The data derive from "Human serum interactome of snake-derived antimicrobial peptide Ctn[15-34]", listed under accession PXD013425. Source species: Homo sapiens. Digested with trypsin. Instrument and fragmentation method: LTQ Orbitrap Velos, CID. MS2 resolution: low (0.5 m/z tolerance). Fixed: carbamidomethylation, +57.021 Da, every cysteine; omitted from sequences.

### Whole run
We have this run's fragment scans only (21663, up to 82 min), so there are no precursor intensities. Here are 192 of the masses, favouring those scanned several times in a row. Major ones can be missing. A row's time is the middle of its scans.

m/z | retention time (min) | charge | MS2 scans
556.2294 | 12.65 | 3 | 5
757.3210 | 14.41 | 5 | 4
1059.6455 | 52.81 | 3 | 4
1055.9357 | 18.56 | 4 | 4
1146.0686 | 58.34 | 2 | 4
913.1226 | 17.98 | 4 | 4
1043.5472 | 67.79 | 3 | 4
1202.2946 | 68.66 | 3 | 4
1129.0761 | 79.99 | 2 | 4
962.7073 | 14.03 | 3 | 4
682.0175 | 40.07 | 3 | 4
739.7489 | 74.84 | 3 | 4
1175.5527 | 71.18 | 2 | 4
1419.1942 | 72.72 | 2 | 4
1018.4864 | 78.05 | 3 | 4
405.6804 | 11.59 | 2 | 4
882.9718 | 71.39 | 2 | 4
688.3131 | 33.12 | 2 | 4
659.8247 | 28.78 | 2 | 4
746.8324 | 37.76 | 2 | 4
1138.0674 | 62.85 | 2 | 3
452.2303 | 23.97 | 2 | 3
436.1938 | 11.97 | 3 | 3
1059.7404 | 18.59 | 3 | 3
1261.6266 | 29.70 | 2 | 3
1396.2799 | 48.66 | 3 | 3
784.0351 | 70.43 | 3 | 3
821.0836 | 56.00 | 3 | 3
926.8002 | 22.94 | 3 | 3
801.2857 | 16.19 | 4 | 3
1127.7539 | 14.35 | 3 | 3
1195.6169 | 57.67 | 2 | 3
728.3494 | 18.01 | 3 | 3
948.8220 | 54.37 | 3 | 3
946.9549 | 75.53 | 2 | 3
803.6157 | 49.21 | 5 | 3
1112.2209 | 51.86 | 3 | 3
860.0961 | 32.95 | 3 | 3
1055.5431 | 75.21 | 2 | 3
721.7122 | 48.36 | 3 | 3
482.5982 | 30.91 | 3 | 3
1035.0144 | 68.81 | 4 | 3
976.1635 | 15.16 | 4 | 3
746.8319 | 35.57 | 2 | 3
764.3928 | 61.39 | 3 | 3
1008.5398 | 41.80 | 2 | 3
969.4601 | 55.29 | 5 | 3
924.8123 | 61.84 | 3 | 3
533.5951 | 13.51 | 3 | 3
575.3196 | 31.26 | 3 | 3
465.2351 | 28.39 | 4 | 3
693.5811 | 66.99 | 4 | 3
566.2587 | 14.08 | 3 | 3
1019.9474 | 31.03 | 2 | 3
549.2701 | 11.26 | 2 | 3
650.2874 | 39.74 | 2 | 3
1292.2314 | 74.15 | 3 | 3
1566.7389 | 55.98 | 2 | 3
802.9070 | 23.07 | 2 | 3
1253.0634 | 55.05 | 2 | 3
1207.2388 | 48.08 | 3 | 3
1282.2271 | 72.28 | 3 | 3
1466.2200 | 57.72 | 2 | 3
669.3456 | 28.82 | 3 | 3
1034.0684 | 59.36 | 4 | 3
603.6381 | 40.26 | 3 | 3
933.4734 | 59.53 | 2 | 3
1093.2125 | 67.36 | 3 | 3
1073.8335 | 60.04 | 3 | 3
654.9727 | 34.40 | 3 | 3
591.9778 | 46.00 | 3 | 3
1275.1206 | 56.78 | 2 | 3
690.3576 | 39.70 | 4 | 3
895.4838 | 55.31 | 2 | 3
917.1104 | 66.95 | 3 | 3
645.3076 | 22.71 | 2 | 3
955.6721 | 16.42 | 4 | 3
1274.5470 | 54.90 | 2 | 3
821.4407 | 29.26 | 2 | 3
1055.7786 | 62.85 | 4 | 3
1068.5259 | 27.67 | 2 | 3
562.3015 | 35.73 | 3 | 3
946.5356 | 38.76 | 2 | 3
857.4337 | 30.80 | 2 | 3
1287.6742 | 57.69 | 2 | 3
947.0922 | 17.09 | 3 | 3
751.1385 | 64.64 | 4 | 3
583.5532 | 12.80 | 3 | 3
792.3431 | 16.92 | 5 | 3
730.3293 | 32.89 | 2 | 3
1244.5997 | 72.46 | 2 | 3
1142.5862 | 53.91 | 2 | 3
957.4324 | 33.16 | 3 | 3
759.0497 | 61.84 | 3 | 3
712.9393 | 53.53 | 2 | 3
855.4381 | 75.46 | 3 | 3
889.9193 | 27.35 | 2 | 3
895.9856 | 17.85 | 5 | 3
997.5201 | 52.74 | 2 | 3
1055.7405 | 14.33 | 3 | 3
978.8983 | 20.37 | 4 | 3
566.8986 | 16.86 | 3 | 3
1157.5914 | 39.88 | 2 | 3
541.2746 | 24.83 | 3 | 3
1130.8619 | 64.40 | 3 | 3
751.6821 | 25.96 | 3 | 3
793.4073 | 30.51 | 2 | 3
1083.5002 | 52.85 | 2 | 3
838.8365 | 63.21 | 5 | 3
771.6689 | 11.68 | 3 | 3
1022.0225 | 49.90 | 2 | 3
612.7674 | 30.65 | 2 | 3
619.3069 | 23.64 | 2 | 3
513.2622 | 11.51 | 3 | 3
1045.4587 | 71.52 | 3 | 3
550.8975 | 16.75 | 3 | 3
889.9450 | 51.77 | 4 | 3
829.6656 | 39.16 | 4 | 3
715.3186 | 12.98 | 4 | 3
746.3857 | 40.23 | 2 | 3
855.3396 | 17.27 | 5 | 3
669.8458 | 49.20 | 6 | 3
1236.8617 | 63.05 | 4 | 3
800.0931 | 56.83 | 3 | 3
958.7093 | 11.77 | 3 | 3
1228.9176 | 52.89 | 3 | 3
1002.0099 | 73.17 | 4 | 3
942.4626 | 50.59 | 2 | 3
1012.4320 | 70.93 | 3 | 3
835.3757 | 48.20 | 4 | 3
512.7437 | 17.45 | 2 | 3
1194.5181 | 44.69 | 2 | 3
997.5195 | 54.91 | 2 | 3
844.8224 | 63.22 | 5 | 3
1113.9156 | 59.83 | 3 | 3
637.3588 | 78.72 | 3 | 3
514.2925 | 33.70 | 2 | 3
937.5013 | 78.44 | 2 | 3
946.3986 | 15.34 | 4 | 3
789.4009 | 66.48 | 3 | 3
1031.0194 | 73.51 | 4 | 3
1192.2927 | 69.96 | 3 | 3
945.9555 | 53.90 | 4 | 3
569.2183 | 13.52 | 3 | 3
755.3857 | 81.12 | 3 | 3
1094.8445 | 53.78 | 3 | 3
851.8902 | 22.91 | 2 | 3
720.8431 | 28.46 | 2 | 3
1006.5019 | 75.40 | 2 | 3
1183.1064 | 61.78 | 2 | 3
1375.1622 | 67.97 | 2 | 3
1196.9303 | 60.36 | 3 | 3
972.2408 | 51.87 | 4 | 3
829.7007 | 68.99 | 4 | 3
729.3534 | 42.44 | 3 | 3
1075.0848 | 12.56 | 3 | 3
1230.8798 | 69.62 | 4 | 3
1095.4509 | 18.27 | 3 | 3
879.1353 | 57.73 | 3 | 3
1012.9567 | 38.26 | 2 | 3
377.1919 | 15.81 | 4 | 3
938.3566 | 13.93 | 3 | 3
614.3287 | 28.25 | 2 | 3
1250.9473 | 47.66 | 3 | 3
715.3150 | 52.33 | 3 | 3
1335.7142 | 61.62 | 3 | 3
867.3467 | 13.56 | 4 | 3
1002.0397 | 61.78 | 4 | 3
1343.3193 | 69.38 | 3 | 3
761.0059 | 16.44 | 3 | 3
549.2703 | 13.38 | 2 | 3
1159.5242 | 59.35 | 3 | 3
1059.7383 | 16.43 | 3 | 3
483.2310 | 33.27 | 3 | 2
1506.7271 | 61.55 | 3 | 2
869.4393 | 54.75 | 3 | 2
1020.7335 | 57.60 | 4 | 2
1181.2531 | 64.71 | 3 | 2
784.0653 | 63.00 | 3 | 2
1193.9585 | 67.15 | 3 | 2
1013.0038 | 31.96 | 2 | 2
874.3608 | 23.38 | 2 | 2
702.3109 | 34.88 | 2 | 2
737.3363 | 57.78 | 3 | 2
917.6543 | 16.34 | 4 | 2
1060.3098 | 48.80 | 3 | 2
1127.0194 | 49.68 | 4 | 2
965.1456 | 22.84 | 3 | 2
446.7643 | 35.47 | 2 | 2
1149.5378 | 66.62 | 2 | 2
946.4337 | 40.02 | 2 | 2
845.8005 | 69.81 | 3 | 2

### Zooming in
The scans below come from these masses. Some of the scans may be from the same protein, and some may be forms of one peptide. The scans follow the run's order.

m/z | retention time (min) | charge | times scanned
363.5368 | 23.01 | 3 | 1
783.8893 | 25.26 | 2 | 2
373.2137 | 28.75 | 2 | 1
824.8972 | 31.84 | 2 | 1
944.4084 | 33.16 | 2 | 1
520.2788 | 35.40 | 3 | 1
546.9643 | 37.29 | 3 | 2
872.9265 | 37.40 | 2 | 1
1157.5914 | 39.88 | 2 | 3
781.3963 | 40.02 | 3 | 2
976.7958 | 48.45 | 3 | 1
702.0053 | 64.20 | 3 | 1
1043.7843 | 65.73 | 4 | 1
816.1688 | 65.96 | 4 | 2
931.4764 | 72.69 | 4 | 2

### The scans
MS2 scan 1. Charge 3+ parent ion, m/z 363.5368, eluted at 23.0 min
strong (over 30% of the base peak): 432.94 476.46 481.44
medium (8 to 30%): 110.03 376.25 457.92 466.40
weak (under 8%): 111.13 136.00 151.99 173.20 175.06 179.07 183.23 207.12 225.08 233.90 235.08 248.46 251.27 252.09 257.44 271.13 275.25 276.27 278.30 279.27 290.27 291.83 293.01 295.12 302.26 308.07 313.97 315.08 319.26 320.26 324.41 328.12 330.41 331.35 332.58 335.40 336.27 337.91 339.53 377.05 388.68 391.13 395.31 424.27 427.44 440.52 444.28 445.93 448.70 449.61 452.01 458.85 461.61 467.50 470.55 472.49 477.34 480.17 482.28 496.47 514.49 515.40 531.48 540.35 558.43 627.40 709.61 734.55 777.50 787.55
ID: HSIGYSIRR
Confidence in the match: near certain, 99%
Competing matches: none found
Ion assignments:
y1 175.06
y2 331.35
y6²⁺ 376.25
y7²⁺ 432.94
y8²⁺ 476.46
b2 225.08
b4 395.31
b8²⁺ 457.92
H immonium 110.03
Y immonium 136.00

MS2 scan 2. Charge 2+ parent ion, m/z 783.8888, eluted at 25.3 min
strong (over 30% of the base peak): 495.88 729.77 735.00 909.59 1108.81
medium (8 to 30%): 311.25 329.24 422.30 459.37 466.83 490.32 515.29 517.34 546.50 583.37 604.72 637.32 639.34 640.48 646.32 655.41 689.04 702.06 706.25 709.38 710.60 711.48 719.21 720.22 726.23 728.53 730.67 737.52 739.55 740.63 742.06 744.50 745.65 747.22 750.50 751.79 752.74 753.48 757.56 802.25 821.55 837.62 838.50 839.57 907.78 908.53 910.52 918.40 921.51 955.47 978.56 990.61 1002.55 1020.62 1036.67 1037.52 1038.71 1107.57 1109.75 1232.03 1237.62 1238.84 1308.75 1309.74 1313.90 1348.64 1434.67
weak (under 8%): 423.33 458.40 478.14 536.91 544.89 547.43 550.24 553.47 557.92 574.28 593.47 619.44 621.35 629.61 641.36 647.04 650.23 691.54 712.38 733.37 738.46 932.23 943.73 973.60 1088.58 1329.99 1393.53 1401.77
ID: EKAEAQAQ[Deamidated]YSAAVAK as its M+1 isotope
Confidence in the match: toss-up, 55%
Competing matches: EKAEAQ[Deamidated]AQYSAAVAK as its M+1 isotope (long shot, 35%)
Ion assignments (top candidate):
y5 459.37
y6 546.50
y7 709.38
y8 838.50
y9 909.59
y10 1037.52
y11 1108.81
y12 1237.62
y12²⁺ 619.44
y13 1308.75
y14²⁺ 719.21
b3 329.24
b4 458.40
b7 728.53
b10 1107.57
b13 1348.64
y7-H2O 691.54
b3-H2O 311.25
b6-H2O 639.34
b7-NH3 711.48
b9-H2O 1002.55
b14-H2O 1401.77
a6 629.61
b9 or y10-NH3 1020.62
b7-NH3 M+1 712.38
y9 M+1 910.52
y10 M+1 1038.71
y11 M+1 1109.75
y13 M+1 1309.74

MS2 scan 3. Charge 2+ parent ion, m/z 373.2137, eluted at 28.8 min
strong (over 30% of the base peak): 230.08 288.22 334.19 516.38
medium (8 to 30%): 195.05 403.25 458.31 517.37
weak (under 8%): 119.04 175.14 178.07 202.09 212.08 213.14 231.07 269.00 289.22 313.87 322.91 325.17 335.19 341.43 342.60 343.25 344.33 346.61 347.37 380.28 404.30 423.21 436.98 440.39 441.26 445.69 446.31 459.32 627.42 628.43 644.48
ID: ASALDIR
Confidence in the match: near certain, 98%
Competing matches: none found
Ion assignments:
y2 288.22
y3 403.25
y4 516.38
b3 230.08
b4 343.25
b5 458.31
b3-H2O 212.08
b5-NH3 441.26
y3 M+1 404.30
b5 M+1 459.32
y4 M+1 517.37

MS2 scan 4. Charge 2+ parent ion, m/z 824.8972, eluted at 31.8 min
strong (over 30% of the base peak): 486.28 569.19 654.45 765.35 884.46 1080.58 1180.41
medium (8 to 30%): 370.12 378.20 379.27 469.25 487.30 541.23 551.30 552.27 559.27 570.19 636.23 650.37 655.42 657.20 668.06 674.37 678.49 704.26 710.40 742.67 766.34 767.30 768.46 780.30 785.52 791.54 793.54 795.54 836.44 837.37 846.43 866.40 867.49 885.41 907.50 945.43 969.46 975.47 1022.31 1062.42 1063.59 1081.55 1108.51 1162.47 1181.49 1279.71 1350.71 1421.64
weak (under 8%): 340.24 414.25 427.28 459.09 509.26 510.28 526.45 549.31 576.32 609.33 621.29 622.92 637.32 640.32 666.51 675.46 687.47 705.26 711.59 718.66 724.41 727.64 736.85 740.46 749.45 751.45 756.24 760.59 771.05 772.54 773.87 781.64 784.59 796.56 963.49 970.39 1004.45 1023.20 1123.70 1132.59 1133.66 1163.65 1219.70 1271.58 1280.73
ID: VQAAVGTS[Formyl]AAPVPSDNH
Confidence in the match: likely, 80%
Competing matches: VQAAVGT[Formyl]SAAPVPSDNH (long shot, 10%)
Ion assignments (top candidate):
y5 569.19
y7 765.35
y8 836.44
y9 907.50
y12 1180.41
y13 1279.71
y13²⁺ 640.32
y14 1350.71
y15 1421.64
b4 370.12
b5 469.25
b6 526.45
b10 884.46
b12 1080.58
y10-H2O 1004.45
y12-H2O 1162.47
b6-NH3 509.26
b7-H2O 609.33
b8-H2O 724.41
b10-H2O 866.40
b11-H2O 963.49
y5 M+1 570.19
y7 M+1 766.34
b10-H2O M+1 867.49
b10 M+1 885.41
b12 M+1 1081.55
y12-H2O M+1 1163.65
y12 M+1 1181.49
y13 M+1 1280.73

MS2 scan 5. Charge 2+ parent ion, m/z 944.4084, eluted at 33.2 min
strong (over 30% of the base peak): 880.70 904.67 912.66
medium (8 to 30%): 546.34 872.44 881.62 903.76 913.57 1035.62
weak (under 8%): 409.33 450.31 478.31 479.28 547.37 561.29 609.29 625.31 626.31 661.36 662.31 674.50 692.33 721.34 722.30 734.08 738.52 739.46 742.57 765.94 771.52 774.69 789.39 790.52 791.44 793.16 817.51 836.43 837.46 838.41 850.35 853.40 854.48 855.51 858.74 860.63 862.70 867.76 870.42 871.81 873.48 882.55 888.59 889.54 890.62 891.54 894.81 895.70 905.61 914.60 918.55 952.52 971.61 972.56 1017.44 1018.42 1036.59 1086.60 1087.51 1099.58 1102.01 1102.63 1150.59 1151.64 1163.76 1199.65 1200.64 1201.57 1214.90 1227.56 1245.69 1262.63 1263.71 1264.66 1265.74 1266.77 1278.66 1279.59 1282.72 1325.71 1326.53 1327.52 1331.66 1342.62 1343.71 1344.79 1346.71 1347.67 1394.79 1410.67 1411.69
ID: [Gln->pyro-Glu]-QQTHM[Oxidation]LDVM[Oxidation]QDHFSR
Confidence in the match: near certain, 99%
Competing matches: none found
Ion assignments:
y4 546.34
y5 661.36
y6 789.39
y8 1035.62
y9 1150.59
y10 1263.71
b4 478.31
b5 625.31
b7 853.40
b8 952.52
b11 1342.62
y8-H2O 1017.44
a4 450.31
b4 M+1 479.28
y4 M+1 547.37
b5 M+1 626.31
y5 M+1 662.31
y6 M+1 790.52
y8-H2O M+1 1018.42
y8 M+1 1036.59
y9 M+1 1151.64
y10 M+1 1264.66
b11 M+1 1343.71

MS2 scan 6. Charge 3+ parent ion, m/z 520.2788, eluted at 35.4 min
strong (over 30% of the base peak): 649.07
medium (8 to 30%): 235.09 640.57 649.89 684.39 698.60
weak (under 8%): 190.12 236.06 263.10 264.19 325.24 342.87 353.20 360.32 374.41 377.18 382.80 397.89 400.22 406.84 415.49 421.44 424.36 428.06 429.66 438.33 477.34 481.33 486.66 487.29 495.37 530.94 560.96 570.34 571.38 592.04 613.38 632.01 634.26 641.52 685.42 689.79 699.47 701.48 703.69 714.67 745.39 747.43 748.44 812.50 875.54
ID: not identified

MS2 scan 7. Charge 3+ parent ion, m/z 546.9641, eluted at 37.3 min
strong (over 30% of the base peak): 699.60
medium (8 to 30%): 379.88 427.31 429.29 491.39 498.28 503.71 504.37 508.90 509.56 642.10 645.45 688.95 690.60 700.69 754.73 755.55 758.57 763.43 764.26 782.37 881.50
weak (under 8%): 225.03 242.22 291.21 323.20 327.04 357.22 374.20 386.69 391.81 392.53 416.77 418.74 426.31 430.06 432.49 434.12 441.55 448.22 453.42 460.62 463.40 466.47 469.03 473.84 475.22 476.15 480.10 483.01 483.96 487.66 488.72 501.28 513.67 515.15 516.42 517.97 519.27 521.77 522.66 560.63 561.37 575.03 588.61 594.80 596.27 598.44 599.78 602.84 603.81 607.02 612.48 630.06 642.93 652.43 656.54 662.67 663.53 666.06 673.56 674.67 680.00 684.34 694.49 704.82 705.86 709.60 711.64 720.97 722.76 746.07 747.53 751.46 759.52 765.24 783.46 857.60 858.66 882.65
ID: LQDRGPDVLT[Dehydrated]ATVSGK
Confidence in the match: likely, 80%
Competing matches: none found
Ion assignments:
y3 291.21
y5 491.39
y7 645.45
y8 758.57
y8²⁺ 379.88
y9 857.60
y9²⁺ 429.29
y13²⁺ 642.10
y14²⁺ 699.60
y15²⁺ 763.43
y15³⁺ 509.56
b2 242.22
b3 357.22
b7 782.37
b8 881.50
y14-H2O²⁺ 690.60
y15-H2O²⁺ 754.73
y8 M+1 759.52
b7 M+1 783.46
y9 M+1 858.66
b8 M+1 882.65

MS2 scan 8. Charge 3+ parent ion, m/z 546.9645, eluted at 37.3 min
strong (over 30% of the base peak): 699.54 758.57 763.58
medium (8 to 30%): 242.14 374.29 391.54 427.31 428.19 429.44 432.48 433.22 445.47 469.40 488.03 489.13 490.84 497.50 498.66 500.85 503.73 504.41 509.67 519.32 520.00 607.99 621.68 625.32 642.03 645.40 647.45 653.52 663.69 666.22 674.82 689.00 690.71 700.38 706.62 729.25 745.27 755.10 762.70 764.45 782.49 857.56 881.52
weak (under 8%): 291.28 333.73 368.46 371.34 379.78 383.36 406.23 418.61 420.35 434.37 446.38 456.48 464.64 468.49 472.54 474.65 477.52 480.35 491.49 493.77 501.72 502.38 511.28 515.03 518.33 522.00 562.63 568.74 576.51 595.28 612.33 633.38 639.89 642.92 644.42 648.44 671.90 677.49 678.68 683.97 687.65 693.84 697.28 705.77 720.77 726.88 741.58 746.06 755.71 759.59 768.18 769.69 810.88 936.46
ID: LQDRGPDVLT[Dehydrated]ATVSGK
Confidence in the match: likely, 75%
Competing matches: LQDRGPDVLTAT[Dehydrated]VSGK (long shot, 10%)
Ion assignments (top candidate):
y3 291.28
y7 645.40
y8 758.57
y8²⁺ 379.78
y9 857.56
y9²⁺ 429.44
y13²⁺ 642.03
y14²⁺ 699.54
y15²⁺ 763.58
b2 242.14
b7 782.49
b8 881.52
b12²⁺ 625.32
b13²⁺ 674.82
y8 M+1 759.59

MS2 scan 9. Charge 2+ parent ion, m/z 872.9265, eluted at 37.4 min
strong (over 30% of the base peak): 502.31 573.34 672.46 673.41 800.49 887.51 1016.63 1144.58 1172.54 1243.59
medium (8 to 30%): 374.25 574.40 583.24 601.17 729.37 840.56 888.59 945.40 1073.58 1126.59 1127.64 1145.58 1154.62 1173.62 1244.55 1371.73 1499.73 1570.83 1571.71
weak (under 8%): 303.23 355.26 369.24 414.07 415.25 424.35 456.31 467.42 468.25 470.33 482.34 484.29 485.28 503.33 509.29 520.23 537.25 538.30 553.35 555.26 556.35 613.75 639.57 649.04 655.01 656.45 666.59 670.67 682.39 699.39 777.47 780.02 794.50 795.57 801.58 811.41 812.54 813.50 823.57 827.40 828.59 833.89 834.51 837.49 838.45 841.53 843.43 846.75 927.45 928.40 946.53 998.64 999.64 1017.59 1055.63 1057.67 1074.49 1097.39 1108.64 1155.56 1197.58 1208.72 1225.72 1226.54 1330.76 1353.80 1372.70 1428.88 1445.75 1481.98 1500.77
ID: [Acetyl]-MEGAAAREARGTETPR
Confidence in the match: very likely, 90%
Competing matches: none found
Ion assignments:
y8 887.51
y9 1016.63
y10 1172.54
b2 303.23
b6 573.34
b7 729.37
b15 1570.83
y3-H2O 355.26
y9-H2O 998.64
y10-H2O 1154.62
b6-H2O 555.26
b8-H2O 840.56
y4 or b5 502.31
y11 or b12 1243.59
b6 M+1 574.40
y8 M+1 888.59
y9 M+1 1017.59
y10 M+1 1173.62

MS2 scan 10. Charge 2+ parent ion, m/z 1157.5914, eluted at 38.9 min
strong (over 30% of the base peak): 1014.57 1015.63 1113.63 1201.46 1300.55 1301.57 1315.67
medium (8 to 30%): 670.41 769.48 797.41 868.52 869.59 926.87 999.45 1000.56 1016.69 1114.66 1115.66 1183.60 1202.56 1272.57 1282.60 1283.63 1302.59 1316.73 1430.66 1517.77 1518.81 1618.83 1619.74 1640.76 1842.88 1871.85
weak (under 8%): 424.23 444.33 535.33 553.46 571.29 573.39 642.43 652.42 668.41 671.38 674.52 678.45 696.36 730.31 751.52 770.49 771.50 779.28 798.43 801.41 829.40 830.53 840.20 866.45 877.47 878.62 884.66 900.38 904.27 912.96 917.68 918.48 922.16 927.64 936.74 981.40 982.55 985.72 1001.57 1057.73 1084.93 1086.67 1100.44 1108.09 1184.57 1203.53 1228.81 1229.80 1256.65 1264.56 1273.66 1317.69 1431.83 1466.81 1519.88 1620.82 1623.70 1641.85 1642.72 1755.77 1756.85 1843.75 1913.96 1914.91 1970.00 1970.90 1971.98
ID: VTTVASHTSDSDVPSGVTEVVVK
Confidence in the match: near certain, 99%
Competing matches: none found
Ion assignments:
y5 573.39
y6 674.52
y8 830.53
y10 1014.57
y11 1113.63
y13 1315.67
y14 1430.66
y15 1517.77
y16 1618.83
y17 1755.77
y17²⁺ 878.62
y18 1842.88
y19 1913.96
y22²⁺ 1108.09
b7 696.36
b8 797.41
b10 999.45
b12 1201.46
b13 1300.55
b17 1640.76
b20 1970.00
b7-H2O 678.45
b9-H2O 866.45
b10-H2O 981.40
b12-H2O 1183.60
b13-H2O 1282.60
b19-H2O²⁺ 926.87
a7 668.41
a8 769.48
a13 1272.57
b8 M+1 798.43
b10-H2O M+1 982.55
b10 M+1 1000.56
y10 M+1 1015.63
y11 M+1 1114.66
b12-H2O M+1 1184.57
b12 M+1 1202.56
b13-H2O M+1 1283.63
b13 M+1 1301.57
y13 M+1 1316.73
y14 M+1 1431.83
y15 M+1 1518.81
y16 M+1 1619.74
b17 M+1 1641.85
y17 M+1 1756.85
y18 M+1 1843.75
b20 M+1 1970.90

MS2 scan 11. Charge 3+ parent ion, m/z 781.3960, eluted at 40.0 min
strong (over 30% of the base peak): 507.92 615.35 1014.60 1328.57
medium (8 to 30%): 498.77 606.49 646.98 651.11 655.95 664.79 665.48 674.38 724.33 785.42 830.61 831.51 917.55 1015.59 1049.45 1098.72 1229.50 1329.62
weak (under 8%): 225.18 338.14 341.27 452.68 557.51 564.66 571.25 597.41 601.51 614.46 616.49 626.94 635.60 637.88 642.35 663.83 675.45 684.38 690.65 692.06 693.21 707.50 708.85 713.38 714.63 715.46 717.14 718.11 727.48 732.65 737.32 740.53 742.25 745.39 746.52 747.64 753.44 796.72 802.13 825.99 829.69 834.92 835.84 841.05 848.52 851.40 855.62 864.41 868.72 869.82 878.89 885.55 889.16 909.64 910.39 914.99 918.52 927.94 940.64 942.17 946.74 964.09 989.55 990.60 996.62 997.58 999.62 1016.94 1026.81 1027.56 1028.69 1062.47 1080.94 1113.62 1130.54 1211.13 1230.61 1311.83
ID: VTTVAS[Formyl]HTSDSDVPSGVTEVVVK
Confidence in the match: long shot, 30%
Competing matches: [Formyl]-VTTVASHTSDSDVPSGVTEVVVK (long shot, 30%); VTT[Formyl]VASHTSDSDVPSGVTEVVVK (long shot, 10%); VT[Formyl]TVASHTSDSDVPSGVTEVVVK (long shot, 10%)
Ion assignments (top candidate):
y6 674.38
y8 830.61
y9 917.55
y10 1014.60
y10²⁺ 507.92
y11 1113.62
b7 724.33
b10 1027.56
b12 1229.50
b13 1328.57
b13²⁺ 664.79
b14²⁺ 713.38
b16²⁺ 785.42
b17²⁺ 834.92
b21²⁺ 1049.45
b22²⁺ 1098.72
b13-H2O²⁺ 655.95
b12-H2O²⁺ or y12-NH3²⁺ 606.49
y6 M+1 675.45
y8 M+1 831.51
y9 M+1 918.52
y10 M+1 1015.59
b10 M+1 1028.69
b12 M+1 1230.61
b13 M+1 1329.62

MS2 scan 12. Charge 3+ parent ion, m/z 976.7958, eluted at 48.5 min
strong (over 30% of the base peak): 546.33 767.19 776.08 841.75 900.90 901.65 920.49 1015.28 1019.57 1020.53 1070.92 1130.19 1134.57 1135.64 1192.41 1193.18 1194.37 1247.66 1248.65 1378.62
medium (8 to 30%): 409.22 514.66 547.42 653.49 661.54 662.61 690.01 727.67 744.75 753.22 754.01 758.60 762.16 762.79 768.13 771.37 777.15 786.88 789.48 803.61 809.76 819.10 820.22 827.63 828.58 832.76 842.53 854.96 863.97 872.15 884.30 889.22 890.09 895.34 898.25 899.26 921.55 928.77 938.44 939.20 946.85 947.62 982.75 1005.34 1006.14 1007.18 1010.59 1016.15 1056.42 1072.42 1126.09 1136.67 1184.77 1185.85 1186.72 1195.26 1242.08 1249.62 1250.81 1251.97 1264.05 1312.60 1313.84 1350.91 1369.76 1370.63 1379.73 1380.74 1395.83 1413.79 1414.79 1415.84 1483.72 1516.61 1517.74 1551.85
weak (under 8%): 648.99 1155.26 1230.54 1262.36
ID: IDSLLENDRQQTHMLDVMQDHFSR
Confidence in the match: near certain, 99%
Competing matches: none found
Ion assignments:
y3 409.22
y4 546.33
y6 789.48
y7 920.49
y8 1019.57
y9 1134.57
y10 1247.66
y11 1378.62
y11²⁺ 690.01
y12²⁺ 758.60
y16²⁺ 1015.28
y19²⁺ 1194.37
y20²⁺ 1250.81
y22²⁺ 1350.91
y22³⁺ 900.90
b12 1413.79
b13²⁺ 776.08
b14²⁺ 841.75
b15²⁺ 898.25
b17²⁺ 1005.34
b18²⁺ 1070.92
b20²⁺ 1192.41
y10-NH3 1230.54
b13-H2O²⁺ 767.19
y4 M+1 547.42
y7 M+1 921.55
y8 M+1 1020.53
y9 M+1 1135.64
y10 M+1 1248.65
y11 M+1 1379.73
b12 M+1 1414.79

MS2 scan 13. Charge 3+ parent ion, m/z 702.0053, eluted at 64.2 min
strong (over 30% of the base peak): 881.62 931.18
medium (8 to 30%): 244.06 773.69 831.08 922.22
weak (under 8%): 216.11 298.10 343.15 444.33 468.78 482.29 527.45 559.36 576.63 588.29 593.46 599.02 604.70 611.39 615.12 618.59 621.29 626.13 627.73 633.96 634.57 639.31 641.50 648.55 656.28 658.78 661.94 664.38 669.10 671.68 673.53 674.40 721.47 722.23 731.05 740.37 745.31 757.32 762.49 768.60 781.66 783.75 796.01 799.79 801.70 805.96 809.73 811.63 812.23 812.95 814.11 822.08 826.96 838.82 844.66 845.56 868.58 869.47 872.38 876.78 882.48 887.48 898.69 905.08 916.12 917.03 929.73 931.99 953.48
ID: DRASGTQGASEDNSGGGGKKPK
Confidence in the match: near certain, 99%
Competing matches: none found
Ion assignments:
y17²⁺ 809.73
y19²⁺ 881.62
b3 343.15
b20²⁺ 931.18
b20-H2O²⁺ 922.22

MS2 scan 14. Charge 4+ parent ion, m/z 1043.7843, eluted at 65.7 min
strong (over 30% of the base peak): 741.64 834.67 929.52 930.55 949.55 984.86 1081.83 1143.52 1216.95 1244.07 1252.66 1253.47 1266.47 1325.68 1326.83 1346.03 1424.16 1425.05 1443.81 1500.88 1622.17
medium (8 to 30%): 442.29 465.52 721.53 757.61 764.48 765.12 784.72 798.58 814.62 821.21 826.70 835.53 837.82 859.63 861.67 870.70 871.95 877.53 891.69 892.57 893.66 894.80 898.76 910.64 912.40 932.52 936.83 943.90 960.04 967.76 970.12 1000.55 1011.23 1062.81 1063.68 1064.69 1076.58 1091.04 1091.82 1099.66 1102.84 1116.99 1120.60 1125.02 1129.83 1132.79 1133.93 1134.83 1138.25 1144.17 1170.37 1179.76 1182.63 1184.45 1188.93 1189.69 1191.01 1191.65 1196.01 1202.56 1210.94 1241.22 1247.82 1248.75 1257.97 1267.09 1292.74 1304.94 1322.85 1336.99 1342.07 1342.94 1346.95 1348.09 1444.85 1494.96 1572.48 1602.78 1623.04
ID: ILDDLSPRDQFNLIVFSTEATQ[Deamidated]WRPSLVPASAENVNK
Confidence in the match: likely, 65%
Competing matches: ILDDLSPRDQFNLIVFSTEATQWRPSLVPASAENVN[Deamidated]K (long shot, 10%); ILDDLSPRDQFNLIVFSTEATQWRPSLVPASAEN[Deamidated]VNK (long shot, 10%)
Ion assignments (top candidate):
y9 929.52
y13 1325.68
y14²⁺ 741.64
y15²⁺ 834.67
y17²⁺ 949.55
y18²⁺ 984.86
y21²⁺ 1143.52
y22²⁺ 1216.95
y23²⁺ 1266.47
b8 910.64
b13²⁺ 764.48
b14²⁺ 821.21
b15²⁺ 870.70
b19²⁺ 1102.84
b21²⁺ 1188.93
b22²⁺ 1253.47
b23²⁺ 1346.03
b24²⁺ 1424.16
b28²⁺ 1622.17
y9-NH3 912.40
b8-H2O 892.57
b20²⁺ or b30³⁺ 1138.25
y9 M+1 930.55
y13 M+1 1326.83

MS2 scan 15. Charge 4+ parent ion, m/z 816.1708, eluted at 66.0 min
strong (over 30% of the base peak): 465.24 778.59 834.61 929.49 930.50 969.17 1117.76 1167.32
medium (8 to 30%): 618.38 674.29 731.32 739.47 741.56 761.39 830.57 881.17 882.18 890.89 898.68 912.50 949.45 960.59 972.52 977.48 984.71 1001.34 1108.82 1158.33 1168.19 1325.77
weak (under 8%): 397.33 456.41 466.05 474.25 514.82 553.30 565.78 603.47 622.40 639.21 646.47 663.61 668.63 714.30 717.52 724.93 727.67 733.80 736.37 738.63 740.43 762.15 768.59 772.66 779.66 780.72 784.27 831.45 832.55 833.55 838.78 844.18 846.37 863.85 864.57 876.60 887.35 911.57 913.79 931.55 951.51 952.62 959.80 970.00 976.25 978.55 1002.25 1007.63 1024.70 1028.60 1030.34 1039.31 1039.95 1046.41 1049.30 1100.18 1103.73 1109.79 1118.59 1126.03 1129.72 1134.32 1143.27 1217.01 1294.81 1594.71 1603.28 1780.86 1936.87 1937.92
ID: DQFNLIVFSTEATQWRPSLVPASAENVNK
Confidence in the match: near certain, 99%
Competing matches: none found
Ion assignments:
y4 474.25
y5 603.47
y6 674.29
y7 761.39
y8 832.55
y9 929.49
y9²⁺ 465.24
y10 1028.60
y13 1325.77
y14²⁺ 741.56
y15²⁺ 834.61
y16²⁺ 898.68
y18²⁺ 984.71
y19²⁺ 1049.30
y21²⁺ 1143.27
b5 618.38
b6 731.32
b7 830.57
b8 977.48
b14 1594.71
b15 1780.86
b15²⁺ 890.89
b16 1936.87
b16²⁺ 969.17
b19²⁺ 1117.76
b20²⁺ 1167.32
y9-H2O 911.57
y9-NH3 912.50
b19-H2O²⁺ 1108.82
b20-H2O²⁺ 1158.33
y17²⁺ or a8 949.45
b7 M+1 831.45
y8 M+1 833.55
y9 M+1 930.50
b8 M+1 978.55

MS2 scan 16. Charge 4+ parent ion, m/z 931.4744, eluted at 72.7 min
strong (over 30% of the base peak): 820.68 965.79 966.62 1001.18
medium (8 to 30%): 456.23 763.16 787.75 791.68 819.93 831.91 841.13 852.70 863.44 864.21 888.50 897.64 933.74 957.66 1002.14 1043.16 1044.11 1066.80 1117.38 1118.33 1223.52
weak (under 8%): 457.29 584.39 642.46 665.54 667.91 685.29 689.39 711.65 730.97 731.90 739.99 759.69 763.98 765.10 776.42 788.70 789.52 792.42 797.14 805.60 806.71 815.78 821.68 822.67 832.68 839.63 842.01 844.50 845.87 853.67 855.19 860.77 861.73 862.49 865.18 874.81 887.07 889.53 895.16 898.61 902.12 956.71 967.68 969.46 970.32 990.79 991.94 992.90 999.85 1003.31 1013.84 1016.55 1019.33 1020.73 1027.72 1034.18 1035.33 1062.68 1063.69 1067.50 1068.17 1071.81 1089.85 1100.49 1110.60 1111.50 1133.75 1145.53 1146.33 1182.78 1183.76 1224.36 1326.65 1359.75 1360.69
ID: GRDGAIDLGYDLLMTMAGM[Oxidation]SGGPM[Oxidation]GLAISAALKPALR
Confidence in the match: likely, 80%
Competing matches: GRDGAIDLGYDLLMTM[Oxidation]AGMSGGPM[Oxidation]GLAISAALKPALR (long shot, 15%)
Ion assignments (top candidate):
y4 456.23
y5 584.39
y8 839.63
y11 1110.60
y15²⁺ 763.16
y16²⁺ 791.68
y17²⁺ 819.93
y18²⁺ 863.44
y20²⁺ 965.79
y21²⁺ 1001.18
y22²⁺ 1066.80
y23²⁺ 1117.38
b7 685.29
b13 1359.75
b17²⁺ 897.64
b20²⁺ 1043.16
b13 M+1 1360.69

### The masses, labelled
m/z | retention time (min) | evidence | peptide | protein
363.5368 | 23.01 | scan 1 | HSIGYSIRR | CDH5
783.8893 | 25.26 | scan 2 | EKAEAQAQ[Deamidated]YSAAVAK as its M+1 isotope (uncertain) | ITIH4
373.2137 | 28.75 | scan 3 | ASALDIR | MASP2
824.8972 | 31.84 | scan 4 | VQAAVGTS[Formyl]AAPVPSDNH (site uncertain) | APOE
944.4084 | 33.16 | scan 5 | [Gln->pyro-Glu]-QQTHM[Oxidation]LDVM[Oxidation]QDHFSR | CLU
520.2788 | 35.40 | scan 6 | unknown | -
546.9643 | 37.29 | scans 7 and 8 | LQDRGPDVLT[Dehydrated]ATVSGK (uncertain) | ITIH4, if the peptide is right
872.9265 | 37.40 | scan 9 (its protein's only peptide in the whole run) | [Acetyl]-MEGAAAREARGTETPR | GIPC3 (rests on one peptide)
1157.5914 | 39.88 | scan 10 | VTTVASHTSDSDVPSGVTEVVVK | CLU
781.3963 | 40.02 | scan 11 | VTTVAS[Formyl]HTSDSDVPSGVTEVVVK (site uncertain) | CLU
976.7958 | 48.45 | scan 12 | IDSLLENDRQQTHMLDVMQDHFSR | CLU
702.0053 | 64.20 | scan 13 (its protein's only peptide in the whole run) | DRASGTQGASEDNSGGGGKKPK | RAI1 (rests on one peptide)
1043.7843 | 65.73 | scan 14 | ILDDLSPRDQFNLIVFSTEATQ[Deamidated]WRPSLVPASAENVNK (site uncertain) | ITIH4
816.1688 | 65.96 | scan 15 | DQFNLIVFSTEATQWRPSLVPASAENVNK | ITIH4
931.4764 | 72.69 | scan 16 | GRDGAIDLGYDLLMTMAGM[Oxidation]SGGPM[Oxidation]GLAISAALKPALR (site uncertain) | APOF

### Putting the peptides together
- Scans 2, 8, 14 and 15: 4 peptides of Inter-alpha-trypsin inhibitor heavy chain H4 (ITIH4, Q14624). These scans cover residues 97-111, 300-336 and 497-512 of its 930 residues. Scan 7 may belong here too.
- Scans 5, 10, 11 and 12: 3 peptides of Clusterin (CLU, P10909). These scans cover residues 159-182 and 386-408 of its 449 residues.